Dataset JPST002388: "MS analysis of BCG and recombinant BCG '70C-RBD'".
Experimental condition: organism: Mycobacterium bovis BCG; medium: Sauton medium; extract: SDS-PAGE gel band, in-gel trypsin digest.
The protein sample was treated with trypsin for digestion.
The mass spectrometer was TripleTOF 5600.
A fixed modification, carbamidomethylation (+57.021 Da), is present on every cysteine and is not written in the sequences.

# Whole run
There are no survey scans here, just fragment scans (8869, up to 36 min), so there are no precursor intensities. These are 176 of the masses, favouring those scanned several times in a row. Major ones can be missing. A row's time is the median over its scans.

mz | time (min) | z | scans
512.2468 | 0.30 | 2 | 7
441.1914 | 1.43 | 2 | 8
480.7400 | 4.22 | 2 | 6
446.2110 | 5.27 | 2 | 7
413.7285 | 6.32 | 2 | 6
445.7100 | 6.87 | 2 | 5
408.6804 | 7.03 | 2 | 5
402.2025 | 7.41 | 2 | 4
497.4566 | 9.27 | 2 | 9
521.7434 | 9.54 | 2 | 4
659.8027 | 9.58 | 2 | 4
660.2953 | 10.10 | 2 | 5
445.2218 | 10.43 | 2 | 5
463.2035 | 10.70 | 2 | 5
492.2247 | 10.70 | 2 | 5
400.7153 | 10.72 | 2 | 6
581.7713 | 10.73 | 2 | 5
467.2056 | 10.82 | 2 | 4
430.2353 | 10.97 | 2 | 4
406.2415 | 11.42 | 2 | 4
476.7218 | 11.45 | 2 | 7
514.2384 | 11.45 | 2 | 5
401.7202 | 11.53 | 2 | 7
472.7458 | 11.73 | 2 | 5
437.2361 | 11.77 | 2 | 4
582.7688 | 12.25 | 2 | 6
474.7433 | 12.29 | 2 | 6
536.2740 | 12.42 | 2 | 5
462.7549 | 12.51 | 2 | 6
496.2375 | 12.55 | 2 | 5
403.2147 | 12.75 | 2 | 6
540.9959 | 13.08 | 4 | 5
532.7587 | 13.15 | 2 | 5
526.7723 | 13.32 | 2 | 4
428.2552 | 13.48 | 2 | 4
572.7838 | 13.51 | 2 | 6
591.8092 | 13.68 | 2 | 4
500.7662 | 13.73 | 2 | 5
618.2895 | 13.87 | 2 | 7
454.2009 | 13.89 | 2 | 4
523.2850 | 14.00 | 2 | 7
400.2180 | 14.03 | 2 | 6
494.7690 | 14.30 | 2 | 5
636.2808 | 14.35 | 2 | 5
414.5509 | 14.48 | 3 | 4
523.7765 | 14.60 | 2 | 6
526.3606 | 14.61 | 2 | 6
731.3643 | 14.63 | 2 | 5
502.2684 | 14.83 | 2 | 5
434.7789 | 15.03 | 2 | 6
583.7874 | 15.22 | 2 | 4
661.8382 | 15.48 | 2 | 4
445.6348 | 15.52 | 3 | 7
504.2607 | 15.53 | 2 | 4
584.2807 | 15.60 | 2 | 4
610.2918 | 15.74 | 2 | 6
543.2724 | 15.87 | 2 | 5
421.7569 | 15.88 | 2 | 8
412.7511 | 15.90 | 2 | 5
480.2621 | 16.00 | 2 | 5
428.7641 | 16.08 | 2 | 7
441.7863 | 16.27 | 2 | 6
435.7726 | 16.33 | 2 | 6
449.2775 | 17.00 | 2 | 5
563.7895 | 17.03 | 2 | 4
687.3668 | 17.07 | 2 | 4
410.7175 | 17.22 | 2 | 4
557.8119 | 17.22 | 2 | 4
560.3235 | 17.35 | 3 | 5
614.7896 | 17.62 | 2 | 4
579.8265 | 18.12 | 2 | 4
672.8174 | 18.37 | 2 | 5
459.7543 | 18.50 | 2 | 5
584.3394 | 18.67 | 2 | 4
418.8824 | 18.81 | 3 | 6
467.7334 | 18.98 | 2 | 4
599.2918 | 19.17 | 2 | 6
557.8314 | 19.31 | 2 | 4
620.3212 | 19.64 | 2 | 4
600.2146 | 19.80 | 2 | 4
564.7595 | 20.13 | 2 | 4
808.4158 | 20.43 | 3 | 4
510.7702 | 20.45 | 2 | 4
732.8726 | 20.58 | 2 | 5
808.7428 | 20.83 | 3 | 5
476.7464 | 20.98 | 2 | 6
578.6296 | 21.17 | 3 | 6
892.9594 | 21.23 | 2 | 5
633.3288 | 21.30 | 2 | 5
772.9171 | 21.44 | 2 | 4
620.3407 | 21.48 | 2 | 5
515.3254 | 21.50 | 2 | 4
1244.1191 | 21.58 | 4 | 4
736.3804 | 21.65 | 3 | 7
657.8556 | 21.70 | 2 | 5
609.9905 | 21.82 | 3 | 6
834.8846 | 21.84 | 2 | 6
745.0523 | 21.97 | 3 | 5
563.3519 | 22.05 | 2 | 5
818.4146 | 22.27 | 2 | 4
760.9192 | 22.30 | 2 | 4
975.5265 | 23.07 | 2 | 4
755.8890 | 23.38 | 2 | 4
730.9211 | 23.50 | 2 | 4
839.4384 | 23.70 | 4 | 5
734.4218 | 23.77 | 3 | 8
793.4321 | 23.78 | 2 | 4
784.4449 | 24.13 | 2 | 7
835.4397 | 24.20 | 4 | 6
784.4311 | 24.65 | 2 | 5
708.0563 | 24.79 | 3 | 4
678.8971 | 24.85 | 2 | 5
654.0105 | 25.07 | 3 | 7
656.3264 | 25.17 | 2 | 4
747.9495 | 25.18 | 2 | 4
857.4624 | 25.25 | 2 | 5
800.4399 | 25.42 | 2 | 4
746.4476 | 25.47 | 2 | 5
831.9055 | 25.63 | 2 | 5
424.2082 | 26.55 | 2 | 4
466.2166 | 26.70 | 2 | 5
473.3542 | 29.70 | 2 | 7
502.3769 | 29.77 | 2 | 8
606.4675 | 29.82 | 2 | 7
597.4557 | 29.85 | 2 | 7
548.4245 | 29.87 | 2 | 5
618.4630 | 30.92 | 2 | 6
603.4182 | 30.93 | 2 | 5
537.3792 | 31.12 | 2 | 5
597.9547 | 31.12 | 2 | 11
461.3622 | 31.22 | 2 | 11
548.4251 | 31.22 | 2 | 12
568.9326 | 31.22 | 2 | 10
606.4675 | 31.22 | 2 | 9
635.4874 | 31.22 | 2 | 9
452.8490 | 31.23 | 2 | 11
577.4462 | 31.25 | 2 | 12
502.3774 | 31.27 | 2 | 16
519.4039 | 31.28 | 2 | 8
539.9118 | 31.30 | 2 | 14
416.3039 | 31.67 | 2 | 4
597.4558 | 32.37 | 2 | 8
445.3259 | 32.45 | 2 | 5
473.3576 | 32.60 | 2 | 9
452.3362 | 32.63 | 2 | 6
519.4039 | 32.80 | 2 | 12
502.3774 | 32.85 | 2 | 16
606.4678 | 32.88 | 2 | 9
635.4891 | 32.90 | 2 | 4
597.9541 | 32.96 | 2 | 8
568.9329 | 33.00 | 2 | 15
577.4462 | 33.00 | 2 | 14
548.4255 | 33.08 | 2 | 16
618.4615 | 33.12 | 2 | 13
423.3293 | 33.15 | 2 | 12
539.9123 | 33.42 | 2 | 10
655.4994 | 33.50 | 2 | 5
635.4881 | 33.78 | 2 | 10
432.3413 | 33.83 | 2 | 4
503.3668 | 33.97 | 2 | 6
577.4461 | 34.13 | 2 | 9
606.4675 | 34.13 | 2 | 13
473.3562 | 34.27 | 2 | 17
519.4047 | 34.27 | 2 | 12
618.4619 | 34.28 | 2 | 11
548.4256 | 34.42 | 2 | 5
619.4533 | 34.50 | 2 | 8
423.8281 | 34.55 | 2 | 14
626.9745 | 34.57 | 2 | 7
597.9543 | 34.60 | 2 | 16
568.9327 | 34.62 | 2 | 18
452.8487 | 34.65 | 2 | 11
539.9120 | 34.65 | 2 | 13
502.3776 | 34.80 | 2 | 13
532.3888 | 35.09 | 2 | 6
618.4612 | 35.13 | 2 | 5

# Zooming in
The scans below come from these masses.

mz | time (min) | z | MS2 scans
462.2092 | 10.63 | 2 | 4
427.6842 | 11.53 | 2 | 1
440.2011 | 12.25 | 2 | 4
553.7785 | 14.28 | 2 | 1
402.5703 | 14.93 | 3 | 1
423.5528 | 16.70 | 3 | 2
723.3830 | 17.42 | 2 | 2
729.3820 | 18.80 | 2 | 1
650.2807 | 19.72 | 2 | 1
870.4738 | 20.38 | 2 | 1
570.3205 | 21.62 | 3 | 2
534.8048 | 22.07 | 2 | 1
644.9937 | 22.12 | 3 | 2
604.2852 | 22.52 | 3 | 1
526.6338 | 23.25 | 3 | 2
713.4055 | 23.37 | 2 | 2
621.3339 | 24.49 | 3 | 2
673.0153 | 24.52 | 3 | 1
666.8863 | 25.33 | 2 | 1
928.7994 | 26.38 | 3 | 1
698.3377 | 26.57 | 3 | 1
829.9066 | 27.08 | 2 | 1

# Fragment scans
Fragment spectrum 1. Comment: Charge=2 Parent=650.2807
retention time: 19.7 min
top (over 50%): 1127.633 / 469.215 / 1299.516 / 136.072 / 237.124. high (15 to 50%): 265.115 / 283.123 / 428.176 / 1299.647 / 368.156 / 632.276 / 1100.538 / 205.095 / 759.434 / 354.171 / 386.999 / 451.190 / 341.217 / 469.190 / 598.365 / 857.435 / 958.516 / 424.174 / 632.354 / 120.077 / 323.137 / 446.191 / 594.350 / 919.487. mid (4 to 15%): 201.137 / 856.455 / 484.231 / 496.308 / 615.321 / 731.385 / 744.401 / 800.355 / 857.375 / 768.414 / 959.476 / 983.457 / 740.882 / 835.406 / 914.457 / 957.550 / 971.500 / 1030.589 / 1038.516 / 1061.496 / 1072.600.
Peak annotations: -
Proposed sequence: no confident match

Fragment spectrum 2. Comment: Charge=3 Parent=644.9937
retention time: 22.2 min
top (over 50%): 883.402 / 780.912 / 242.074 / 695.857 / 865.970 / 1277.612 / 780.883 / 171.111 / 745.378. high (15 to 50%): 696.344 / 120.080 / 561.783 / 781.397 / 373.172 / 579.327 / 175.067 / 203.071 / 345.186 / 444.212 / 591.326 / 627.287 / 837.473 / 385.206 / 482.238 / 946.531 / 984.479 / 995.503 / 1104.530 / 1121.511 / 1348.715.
Peak annotations:
mz,ion
883.40,y7+
984.48,y8+ +T
1121.51,y9+ +H
1277.61,y11+ +GV
695.86,y12++ +I
745.38,y13++ +V
780.91,y14++ +A
865.97,y16++ +GL
373.17,b4+
444.21,b5+ +A
242.07,b3-H2O+
120.08,F immonium
Proposed sequence: DSGLAVIGVHTPEYAFEK
Certainty: 90%

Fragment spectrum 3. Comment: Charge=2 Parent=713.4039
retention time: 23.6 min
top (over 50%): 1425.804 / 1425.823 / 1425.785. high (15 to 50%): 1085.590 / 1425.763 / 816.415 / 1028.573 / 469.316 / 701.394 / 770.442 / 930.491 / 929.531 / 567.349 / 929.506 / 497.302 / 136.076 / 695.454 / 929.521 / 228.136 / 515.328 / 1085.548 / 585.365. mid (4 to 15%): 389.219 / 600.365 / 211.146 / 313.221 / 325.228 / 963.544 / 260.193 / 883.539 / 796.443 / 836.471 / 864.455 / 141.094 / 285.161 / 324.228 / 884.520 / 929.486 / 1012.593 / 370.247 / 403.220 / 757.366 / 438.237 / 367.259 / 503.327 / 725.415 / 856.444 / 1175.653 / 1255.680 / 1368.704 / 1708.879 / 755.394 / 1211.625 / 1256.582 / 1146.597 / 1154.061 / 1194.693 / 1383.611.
Peak annotations: -
Proposed sequence: no confident match

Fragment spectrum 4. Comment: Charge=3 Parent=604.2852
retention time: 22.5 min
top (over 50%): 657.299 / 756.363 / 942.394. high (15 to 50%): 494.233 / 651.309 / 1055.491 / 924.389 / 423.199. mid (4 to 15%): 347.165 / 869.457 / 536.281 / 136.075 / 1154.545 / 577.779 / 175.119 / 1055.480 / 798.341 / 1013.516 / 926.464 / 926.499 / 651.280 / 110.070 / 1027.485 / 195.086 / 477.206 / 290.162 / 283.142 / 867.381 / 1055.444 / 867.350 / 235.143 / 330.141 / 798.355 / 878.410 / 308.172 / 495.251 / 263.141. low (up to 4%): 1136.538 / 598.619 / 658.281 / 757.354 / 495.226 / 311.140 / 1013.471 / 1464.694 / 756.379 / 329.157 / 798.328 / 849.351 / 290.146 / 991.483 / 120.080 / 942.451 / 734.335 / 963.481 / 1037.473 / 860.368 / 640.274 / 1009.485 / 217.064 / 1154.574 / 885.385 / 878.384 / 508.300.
Peak annotations:
mz,ion
175.12,y1+ +R
290.15,y2+ +D
347.17,y3+ +G
494.23,y4+ +F
657.30,y5+ +Y
329.16,y5++
756.36,y6+ +V
869.46,y7+ +L
926.46,y8+ +G
1013.52,y9+ +S
195.09,b2+ +HG
308.17,b3+ +L
423.20,b4+ +D
536.28,b5+ +L
651.31,b6+ +D
798.34,b7+ +M[Oxidation]
885.39,b8+ +S
942.39,b9+ +G
1055.48,b10+ +L
1154.55,b11+ +V
577.78,b11++
1464.69,b13+ +YF
330.14,y3-NH3+
477.21,y4-NH3+
640.27,y5-NH3+
290.16,b3-H2O+
867.38,b8-H2O+
924.39,b9-H2O+
991.48,b10-CH4SO+
1037.47,b10-H2O+
1136.54,b11-H2O+
1027.49,a10+
598.62,parent-NH3+++
235.14,internal VY-CO
263.14,internal VY
283.14,internal YF-CO
311.14,internal YF
110.07,H immonium
120.08,F immonium
136.08,Y immonium
Proposed sequence: HGLDLDM[Oxidation]SGLVYFGDR
Certainty: 99%

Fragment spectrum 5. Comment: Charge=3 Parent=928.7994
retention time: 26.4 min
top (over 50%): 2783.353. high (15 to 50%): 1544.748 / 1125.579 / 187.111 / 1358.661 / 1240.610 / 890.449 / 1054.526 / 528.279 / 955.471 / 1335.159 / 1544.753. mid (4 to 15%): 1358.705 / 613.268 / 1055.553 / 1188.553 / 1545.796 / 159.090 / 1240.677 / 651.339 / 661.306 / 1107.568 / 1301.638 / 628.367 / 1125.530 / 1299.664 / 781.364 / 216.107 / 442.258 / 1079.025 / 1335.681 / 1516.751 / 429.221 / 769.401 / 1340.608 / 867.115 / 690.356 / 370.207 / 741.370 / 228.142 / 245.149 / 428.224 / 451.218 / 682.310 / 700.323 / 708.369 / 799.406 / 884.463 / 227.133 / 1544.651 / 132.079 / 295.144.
Peak annotations:
mz,ion
442.26,y5+
628.37,y7+ +SV
1240.61,y13+
528.28,b7+
1188.55,b13+
1301.64,b14+ +L
1358.66,b15+ +G
1544.75,b16+ +W
1125.58,y12-H2O+
1516.75,a16+
370.21,internal AAVQ
428.22,internal ALGW
159.09,W immonium
Proposed sequence: GTAGAAVQSM[Oxidation]NLALGWPETDGLSVVGVAP
Certainty: 90%

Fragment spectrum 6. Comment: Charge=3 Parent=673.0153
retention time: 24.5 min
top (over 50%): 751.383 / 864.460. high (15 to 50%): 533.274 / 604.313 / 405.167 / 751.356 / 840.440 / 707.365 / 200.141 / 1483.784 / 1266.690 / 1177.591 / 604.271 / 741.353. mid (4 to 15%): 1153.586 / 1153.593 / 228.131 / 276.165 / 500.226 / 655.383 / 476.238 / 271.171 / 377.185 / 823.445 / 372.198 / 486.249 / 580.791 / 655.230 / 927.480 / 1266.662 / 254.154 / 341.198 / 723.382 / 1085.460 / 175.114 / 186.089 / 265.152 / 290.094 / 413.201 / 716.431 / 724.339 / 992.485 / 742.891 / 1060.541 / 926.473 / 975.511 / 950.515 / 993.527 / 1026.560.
Peak annotations:
mz,ion
276.17,y2+ +TR
476.24,y4+ +EA
533.27,y5+ +G
604.31,y6+ +A
751.38,y7+ +F
864.46,y8+ +L
1177.59,y11+ +GQQ
228.13,b2+ +NL
840.44,b8+
1153.59,b11+ +GQQ
1266.66,b12+ +L
580.79,y11-NH3++
724.34,b7-NH3+
200.14,a2+
Proposed sequence: NLLDDGLVGQQLFAGEATR
Certainty: 90%

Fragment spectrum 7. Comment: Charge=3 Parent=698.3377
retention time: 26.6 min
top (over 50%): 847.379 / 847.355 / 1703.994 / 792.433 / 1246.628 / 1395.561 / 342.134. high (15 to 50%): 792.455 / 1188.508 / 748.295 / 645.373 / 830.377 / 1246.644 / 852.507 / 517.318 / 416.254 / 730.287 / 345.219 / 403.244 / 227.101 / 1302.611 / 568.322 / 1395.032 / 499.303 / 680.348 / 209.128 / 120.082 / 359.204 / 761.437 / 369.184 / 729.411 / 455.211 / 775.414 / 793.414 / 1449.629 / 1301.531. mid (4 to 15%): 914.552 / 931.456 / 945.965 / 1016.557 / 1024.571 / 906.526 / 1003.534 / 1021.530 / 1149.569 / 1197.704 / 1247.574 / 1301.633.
Peak annotations:
mz,ion
345.22,y3+ +LGR
416.25,y4+ +A
517.32,y5+ +T
645.37,y6+ +Q
792.43,y7+ +F
1149.57,y10+ +EDI
1246.64,y11+ +P
748.30,b6+
847.36,b7+ +V
1188.51,b10+ +PED
499.30,y5-H2O+
775.41,y7-NH3+
1003.53,y9-NH3+
730.29,b6-H2O+
455.21,internal PEDI
120.08,F immonium
Proposed sequence: TPM[Oxidation]TDWVPEDIFQTALGR
Certainty: 99%

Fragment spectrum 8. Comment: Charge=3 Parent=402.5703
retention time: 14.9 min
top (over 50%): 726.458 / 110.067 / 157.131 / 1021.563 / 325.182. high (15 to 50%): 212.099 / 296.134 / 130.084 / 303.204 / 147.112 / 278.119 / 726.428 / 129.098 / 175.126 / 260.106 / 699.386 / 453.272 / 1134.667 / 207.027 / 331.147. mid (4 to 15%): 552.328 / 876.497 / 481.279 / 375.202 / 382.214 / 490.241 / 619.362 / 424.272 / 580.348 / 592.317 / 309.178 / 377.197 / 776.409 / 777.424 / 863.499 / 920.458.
Peak annotations:
mz,ion
147.11,y1+ +K
303.20,y3+ +GV
726.46,y7+
863.50,y8+ +H
1021.56,y10+ +AS
1134.67,y11+ +L
130.08,y1-NH3+
325.18,b4-H2O+
157.13,a2+
296.13,internal ASH
481.28,internal PNIVG
580.35,internal PNIVGV
Proposed sequence: ALASHPNIVGVK
Certainty: 98%

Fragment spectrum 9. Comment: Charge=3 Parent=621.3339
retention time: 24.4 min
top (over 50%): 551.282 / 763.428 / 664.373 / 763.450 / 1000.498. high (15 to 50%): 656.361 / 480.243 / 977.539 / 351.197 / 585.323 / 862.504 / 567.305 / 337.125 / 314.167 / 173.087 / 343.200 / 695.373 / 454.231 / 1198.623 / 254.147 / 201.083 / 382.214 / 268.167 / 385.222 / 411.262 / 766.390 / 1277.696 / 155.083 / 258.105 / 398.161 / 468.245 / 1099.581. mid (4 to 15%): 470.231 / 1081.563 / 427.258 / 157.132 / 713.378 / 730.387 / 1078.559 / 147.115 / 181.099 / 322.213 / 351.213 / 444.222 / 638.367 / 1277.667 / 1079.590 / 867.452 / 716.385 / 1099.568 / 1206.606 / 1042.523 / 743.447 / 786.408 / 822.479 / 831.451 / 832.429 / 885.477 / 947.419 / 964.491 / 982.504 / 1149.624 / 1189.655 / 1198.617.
Peak annotations:
mz,ion
147.12,y1+ +K
351.20,y3+ +GF
480.24,y4+ +E
551.28,y5+ +A
664.37,y6+ +L
763.43,y7+ +V
382.21,y7++
862.50,y8+ +V
977.54,y9+ +D
1078.56,y10+ +T
1149.62,y11+ +A
1277.67,y13+ +AG
831.45,y17++
201.08,b2+ +AE
314.17,b3+ +L
585.32,b6+ +ATV
656.36,b7+ +A
713.38,b8+ +G
885.48,b10+ +AT
1000.50,b11+ +D
1099.57,b12+ +V
1198.62,b13+ +V
730.39,y15-H2O++
766.39,y16-NH3++
468.25,b5-H2O+
567.31,b6-H2O+
695.37,b8-H2O+
867.45,b10-H2O+
1081.56,b12-H2O+
Proposed sequence: AELATVAGATDVVLAEGFK
Certainty: 99%

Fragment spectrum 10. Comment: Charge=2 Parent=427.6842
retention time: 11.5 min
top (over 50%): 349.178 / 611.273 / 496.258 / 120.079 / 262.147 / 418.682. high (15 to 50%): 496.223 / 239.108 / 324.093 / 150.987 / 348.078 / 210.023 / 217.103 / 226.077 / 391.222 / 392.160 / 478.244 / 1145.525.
Peak annotations:
mz,ion
262.15,y2+ +SR
349.18,y3+ +S
496.26,y4+ +F
611.27,y5+ +D
478.24,y4-H2O+
418.68,parent-H2O++
120.08,F immonium
Proposed sequence: QDDFSSR
Certainty: 98%

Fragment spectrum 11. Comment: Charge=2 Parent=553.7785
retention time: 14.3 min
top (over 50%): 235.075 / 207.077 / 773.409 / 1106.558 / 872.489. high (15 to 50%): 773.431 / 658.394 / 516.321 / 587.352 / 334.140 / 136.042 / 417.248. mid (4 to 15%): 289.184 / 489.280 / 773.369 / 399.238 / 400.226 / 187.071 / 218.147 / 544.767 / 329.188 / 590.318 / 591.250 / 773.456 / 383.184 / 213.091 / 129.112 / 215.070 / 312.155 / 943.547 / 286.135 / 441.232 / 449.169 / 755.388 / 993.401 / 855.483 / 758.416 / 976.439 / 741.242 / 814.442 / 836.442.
Peak annotations:
mz,ion
218.15,y2+ +AK
289.18,y3+ +A
417.25,y4+ +Q
516.32,y5+ +V
587.35,y6+ +A
658.39,y7+ +A
773.41,y8+ +D
872.49,y9+ +V
235.08,b2+ +M[Dioxidation]A
334.14,b3+ +V
449.17,b4+ +D
591.25,b6+ +AA
399.24,y4-H2O+
400.23,y4-NH3+
136.04,a1+
207.08,a2+
544.77,parent-H2O++
1106.56,parent+
187.07,internal DA
Proposed sequence: M[Dioxidation]AVDAAVQAAK
Certainty: 90%

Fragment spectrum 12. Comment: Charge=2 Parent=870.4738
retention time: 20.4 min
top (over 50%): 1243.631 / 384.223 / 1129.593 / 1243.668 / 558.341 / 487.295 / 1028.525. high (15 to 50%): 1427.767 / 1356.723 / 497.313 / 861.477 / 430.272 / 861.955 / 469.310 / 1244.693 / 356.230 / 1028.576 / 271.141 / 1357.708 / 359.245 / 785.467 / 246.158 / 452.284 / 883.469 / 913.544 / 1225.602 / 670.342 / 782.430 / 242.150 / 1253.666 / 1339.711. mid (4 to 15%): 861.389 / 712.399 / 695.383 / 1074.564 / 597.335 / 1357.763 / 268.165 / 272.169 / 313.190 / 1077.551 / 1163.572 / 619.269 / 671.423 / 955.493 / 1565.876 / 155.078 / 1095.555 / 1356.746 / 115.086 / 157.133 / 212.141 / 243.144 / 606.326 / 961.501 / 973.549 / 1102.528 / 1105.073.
Peak annotations:
mz,ion
246.16,y2+ +AR
359.25,y3+ +L
430.27,y4+ +A
487.30,y5+ +G
558.34,y6+ +A
671.42,y7+ +I
785.47,y8+ +N
1129.59,y11+ +TDQ
1243.63,y12+ +N
1356.72,y13+ +L
1427.77,y14+ +A
242.15,b3+ +IGA
313.19,b4+ +A
384.22,b5+ +A
497.31,b6+ +L
712.40,b8+ +NT
955.49,b10+ +DQ
1253.67,b13+ +NIA
1339.71,y13-NH3+
670.34,y13-NH3++
695.38,b8-NH3+
356.23,a5+
861.48,parent-H2O++
861.96,parent-NH3++
271.14,internal GAAA
Proposed sequence: IGAAALNTDQNIAGALAR
Certainty: 99%

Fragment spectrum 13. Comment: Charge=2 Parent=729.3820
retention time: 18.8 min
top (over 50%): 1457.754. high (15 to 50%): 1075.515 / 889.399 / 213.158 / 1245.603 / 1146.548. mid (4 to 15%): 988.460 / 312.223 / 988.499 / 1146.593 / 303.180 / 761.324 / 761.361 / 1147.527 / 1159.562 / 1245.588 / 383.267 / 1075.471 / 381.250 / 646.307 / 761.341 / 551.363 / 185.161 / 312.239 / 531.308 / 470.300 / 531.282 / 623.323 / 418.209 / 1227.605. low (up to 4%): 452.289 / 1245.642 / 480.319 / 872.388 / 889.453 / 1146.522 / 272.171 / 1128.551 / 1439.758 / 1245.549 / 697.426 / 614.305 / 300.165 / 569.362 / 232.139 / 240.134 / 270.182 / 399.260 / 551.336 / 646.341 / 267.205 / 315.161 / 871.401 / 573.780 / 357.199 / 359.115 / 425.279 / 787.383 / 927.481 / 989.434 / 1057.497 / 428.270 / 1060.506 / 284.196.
Peak annotations:
mz,ion
232.14,y2+ +GR
303.18,y3+ +A
418.21,y4+ +D
531.28,y5+ +I
646.31,y6+ +D
761.34,y7+ +D
889.40,y8+ +Q
988.46,y9+ +V
1075.52,y10+ +S
1146.55,y11+ +A
573.78,y11++
1245.60,y12+ +V
213.16,b2+ +LV
312.22,b3+ +V
383.27,b4+ +A
470.30,b5+ +S
569.36,b6+ +V
697.43,b7+ +Q
927.48,b9+ +DD
871.40,y8-H2O+
872.39,y8-NH3+
1057.50,y10-H2O+
1128.55,y11-H2O+
1227.61,y12-H2O+
614.31,y12-H2O++
452.29,b5-H2O+
551.36,b6-H2O+
185.16,a2+
1457.75,parent+
270.18,internal VVA
Proposed sequence: LVVASVQDDIDAGR
Certainty: 99%

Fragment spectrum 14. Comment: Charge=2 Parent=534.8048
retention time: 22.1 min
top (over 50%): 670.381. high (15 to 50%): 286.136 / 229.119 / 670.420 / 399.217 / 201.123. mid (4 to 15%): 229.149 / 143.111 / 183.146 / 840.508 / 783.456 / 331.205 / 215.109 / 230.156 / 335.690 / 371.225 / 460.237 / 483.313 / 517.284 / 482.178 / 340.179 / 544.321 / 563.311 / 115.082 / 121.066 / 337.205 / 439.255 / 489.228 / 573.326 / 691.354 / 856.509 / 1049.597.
Peak annotations:
mz,ion
331.21,y3+ +VGR
573.33,y5+ +LE
670.38,y6+ +P
335.69,y6++
783.46,y7+ +I
840.51,y8+ +G
229.12,b2+ +DL
286.14,b3+ +G
399.22,b4+ +I
215.11,y2-NH3+
201.12,a2+
371.23,a4+
Proposed sequence: DLGIPLEVGR
Certainty: 50%
Also possible: DLGIPIEVGR, probability 50%
The I/L forms fit the peaks equally well.

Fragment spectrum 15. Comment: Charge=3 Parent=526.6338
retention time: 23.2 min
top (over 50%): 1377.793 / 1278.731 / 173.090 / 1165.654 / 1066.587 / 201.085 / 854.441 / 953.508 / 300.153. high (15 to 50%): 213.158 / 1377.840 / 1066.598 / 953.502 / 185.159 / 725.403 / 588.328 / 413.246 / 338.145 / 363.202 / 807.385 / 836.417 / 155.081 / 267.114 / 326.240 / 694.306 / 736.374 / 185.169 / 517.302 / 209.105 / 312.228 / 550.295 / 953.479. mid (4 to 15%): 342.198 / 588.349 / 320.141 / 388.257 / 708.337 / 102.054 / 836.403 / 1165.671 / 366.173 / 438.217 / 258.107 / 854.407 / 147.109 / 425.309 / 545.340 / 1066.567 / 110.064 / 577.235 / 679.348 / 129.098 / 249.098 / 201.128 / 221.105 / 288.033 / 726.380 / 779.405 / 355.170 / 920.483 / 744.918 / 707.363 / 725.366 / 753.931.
Peak annotations:
mz,ion
388.26,y4+
517.30,y5+ +E
588.33,y6+ +A
725.40,y7+ +H
363.20,y7++
854.44,y8+ +E
953.51,y9+ +V
1066.59,y10+ +L
1165.65,y11+ +V
1278.73,y12+ +L
1377.79,y13+ +V
753.93,y14++ +E
201.09,b2+ +AE
300.15,b3+ +V
413.25,b4+ +L
836.42,y8-H2O+
744.92,y14-H2O++
173.09,a2+
209.11,internal HA
213.16,internal VL
258.11,internal AEG
312.23,internal VLV
338.15,internal EHA
425.31,internal VLVL
102.05,E immonium
Proposed sequence: AEVLVLVEHAEGALK
Certainty: 99%

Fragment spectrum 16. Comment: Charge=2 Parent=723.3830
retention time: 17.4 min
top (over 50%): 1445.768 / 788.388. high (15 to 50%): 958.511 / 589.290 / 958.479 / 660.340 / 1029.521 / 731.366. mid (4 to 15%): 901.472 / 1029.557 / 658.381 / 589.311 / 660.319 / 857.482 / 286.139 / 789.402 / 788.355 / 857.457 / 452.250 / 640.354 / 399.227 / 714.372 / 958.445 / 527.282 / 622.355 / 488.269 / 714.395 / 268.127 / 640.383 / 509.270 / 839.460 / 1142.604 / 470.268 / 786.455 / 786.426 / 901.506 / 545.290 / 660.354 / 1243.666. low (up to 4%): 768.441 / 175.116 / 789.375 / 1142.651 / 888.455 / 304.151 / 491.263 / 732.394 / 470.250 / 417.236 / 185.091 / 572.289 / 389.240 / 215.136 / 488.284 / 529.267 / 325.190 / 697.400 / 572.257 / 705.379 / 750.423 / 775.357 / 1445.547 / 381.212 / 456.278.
Peak annotations:
mz,ion
175.12,y1+ +R
589.29,y5+
660.34,y6+ +A
731.37,y7+ +A
788.39,y8+ +G
901.47,y9+ +L
958.51,y10+ +G
1029.52,y11+ +A
1142.60,y12+ +L
1243.67,y13+ +T
304.15,b3+ +TTT
417.24,b4+ +L
488.27,b5+ +A
545.29,b6+ +G
658.38,b7+ +L
786.43,b9+ +GA
857.48,b10+ +A
572.26,y5-NH3+
185.09,b2-H2O+
286.14,b3-H2O+
399.23,b4-H2O+
470.27,b5-H2O+
527.28,b6-H2O+
640.35,b7-H2O+
697.40,b8-H2O+
839.46,b10-H2O+
389.24,a4+
714.37,parent-H2O++
215.14,internal TL
Proposed sequence: TTTLAGLGAAPTTDR
Certainty: 99%

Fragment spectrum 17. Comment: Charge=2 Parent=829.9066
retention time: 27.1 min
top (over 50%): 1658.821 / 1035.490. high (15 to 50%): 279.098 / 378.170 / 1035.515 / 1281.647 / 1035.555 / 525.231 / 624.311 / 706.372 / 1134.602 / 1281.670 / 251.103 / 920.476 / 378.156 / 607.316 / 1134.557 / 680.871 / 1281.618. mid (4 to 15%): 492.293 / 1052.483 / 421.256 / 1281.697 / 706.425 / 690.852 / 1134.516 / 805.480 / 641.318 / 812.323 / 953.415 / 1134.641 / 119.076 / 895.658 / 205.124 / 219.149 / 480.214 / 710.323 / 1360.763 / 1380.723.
Peak annotations:
mz,ion
421.26,y3+ +FVR
492.29,y4+ +A
607.32,y5+ +D
920.48,y8+ +DVV
1035.52,y9+ +D
1134.56,y10+ +V
1281.65,y11+ +F
641.32,y11++
1380.72,y12+ +V
690.85,y12++
279.10,b2+ +DY
378.17,b3+ +V
525.23,b4+ +F
624.31,b5+ +V
953.42,b8+ +DDV
1052.48,b9+ +V
251.10,a2+
Proposed sequence: DYVFVDDVVDAFVR
Certainty: 99%

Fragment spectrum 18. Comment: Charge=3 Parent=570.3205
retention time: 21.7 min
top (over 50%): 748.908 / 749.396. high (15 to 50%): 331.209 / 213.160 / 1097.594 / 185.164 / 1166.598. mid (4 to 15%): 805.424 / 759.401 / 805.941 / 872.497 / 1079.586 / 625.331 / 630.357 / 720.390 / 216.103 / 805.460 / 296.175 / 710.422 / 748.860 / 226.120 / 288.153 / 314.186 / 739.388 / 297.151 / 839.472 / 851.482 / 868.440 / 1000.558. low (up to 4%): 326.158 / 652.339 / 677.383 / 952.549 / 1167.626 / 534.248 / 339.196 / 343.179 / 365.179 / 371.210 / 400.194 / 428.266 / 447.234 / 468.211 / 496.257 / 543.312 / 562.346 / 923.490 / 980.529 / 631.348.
Peak annotations:
mz,ion
331.21,y3+ +GVR
630.36,y6+ +LAD
759.40,y7+ +E
872.50,y8+ +I
1000.56,y9+ +Q
1097.59,y10+ +P
720.39,y12++ +WR
748.91,y13++ +G
805.46,y14++ +L
213.16,b2+ +VL
1079.59,b9+
314.19,y3-NH3+
185.16,a2+
226.12,internal PQ
Proposed sequence: VLGWRPQIELADGVR
Certainty: 99%

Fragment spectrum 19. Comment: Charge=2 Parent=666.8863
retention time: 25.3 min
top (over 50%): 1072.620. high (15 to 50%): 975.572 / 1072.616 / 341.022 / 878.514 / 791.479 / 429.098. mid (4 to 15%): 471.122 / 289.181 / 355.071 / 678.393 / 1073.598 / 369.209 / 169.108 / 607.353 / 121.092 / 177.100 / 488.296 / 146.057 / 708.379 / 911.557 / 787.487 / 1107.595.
Peak annotations:
mz,ion
607.35,y5+
678.39,y6+ +A
791.48,y7+ +L
878.51,y8+ +S
975.57,y9+ +P
1072.62,y10+ +P
Proposed sequence: LFPPSLAVVFSR
Certainty: 99%

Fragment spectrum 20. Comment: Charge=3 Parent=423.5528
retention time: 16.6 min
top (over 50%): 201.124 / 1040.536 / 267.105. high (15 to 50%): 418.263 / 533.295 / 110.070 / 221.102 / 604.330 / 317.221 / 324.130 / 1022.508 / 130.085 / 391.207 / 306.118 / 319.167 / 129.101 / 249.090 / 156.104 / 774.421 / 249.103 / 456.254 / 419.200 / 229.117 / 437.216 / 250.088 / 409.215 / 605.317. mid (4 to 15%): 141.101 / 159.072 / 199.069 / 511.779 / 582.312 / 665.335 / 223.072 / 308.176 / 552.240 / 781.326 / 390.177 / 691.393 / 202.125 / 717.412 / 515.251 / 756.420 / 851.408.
Peak annotations:
mz,ion
317.22,y3+ +GIK
418.26,y4+ +T
533.30,y5+ +D
604.33,y6+ +A
717.41,y7+ +I
774.42,y8+ +G
456.25,y9++ +H
1040.54,y10+ +E
229.12,b2+ +DI
552.24,b5+ +EHG
665.34,b6+ +I
129.10,y1-H2O+
130.09,y1-NH3+
756.42,y8-H2O+
1022.51,y10-H2O+
201.12,a2+
306.12,internal EHG-H2O
324.13,internal EHG
437.22,internal IEHG
110.07,H immonium
202.13,a2+ M+1
Proposed sequence: DIEHGIADTGIK
Certainty: 99%

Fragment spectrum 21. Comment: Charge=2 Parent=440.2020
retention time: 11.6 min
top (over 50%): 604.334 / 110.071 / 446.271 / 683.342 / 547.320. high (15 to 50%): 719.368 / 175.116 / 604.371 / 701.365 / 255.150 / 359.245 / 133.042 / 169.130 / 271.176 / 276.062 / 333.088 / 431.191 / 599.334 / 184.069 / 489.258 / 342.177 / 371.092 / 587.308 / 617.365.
Peak annotations:
mz,ion
175.12,y1+ +R
359.25,y3+ +AL
446.27,y4+ +S
547.32,y5+ +T
604.33,y6+ +G
719.37,y7+ +D
276.06,b2+ +CD
333.09,b3+ +G
271.18,y2-NH3+
587.31,y6-NH3+
701.37,y7-H2O+
133.04,a1+
431.19,parent-H2O++
Proposed sequence: CDGTSALR
Certainty: 99%

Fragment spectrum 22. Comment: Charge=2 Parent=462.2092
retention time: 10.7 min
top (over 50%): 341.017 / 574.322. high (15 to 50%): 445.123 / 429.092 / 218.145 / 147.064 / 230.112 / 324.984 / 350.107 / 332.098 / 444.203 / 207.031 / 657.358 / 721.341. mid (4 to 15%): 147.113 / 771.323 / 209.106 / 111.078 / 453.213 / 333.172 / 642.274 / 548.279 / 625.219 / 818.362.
Peak annotations:
mz,ion
147.11,y1+ +K
333.17,y3+ +DA
574.32,y5+ +LQ
721.34,y6+ +M[Oxidation]
350.11,b3+ +DSM[Oxidation]
444.20,y4-NH3+
657.36,y6-CH4SO+
642.27,b6-CH4SO+
453.21,parent-H2O++
Proposed sequence: DSM[Oxidation]LQDAK
Certainty: 95%

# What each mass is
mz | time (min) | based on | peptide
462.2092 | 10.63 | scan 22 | DSM[Oxidation]LQDAK
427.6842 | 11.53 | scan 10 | QDDFSSR
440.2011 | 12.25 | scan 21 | CDGTSALR
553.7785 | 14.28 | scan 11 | M[Dioxidation]AVDAAVQAAK
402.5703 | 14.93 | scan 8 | ALASHPNIVGVK
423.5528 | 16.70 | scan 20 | DIEHGIADTGIK
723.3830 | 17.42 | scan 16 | TTTLAGLGAAPTTDR
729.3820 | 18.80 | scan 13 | LVVASVQDDIDAGR
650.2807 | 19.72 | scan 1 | no label
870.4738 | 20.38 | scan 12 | IGAAALNTDQNIAGALAR
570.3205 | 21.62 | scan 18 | VLGWRPQIELADGVR
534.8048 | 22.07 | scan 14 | DLGIPLEVGR (I or L uncertain)
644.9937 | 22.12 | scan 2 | DSGLAVIGVHTPEYAFEK
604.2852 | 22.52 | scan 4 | HGLDLDM[Oxidation]SGLVYFGDR
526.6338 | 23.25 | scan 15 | AEVLVLVEHAEGALK
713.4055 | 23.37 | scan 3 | no label
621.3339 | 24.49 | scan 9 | AELATVAGATDVVLAEGFK
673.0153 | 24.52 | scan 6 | NLLDDGLVGQQLFAGEATR
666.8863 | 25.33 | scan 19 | LFPPSLAVVFSR
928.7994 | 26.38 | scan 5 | GTAGAAVQSM[Oxidation]NLALGWPETDGLSVVGVAP
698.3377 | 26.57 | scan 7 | TPM[Oxidation]TDWVPEDIFQTALGR
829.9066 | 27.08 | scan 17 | DYVFVDDVVDAFVR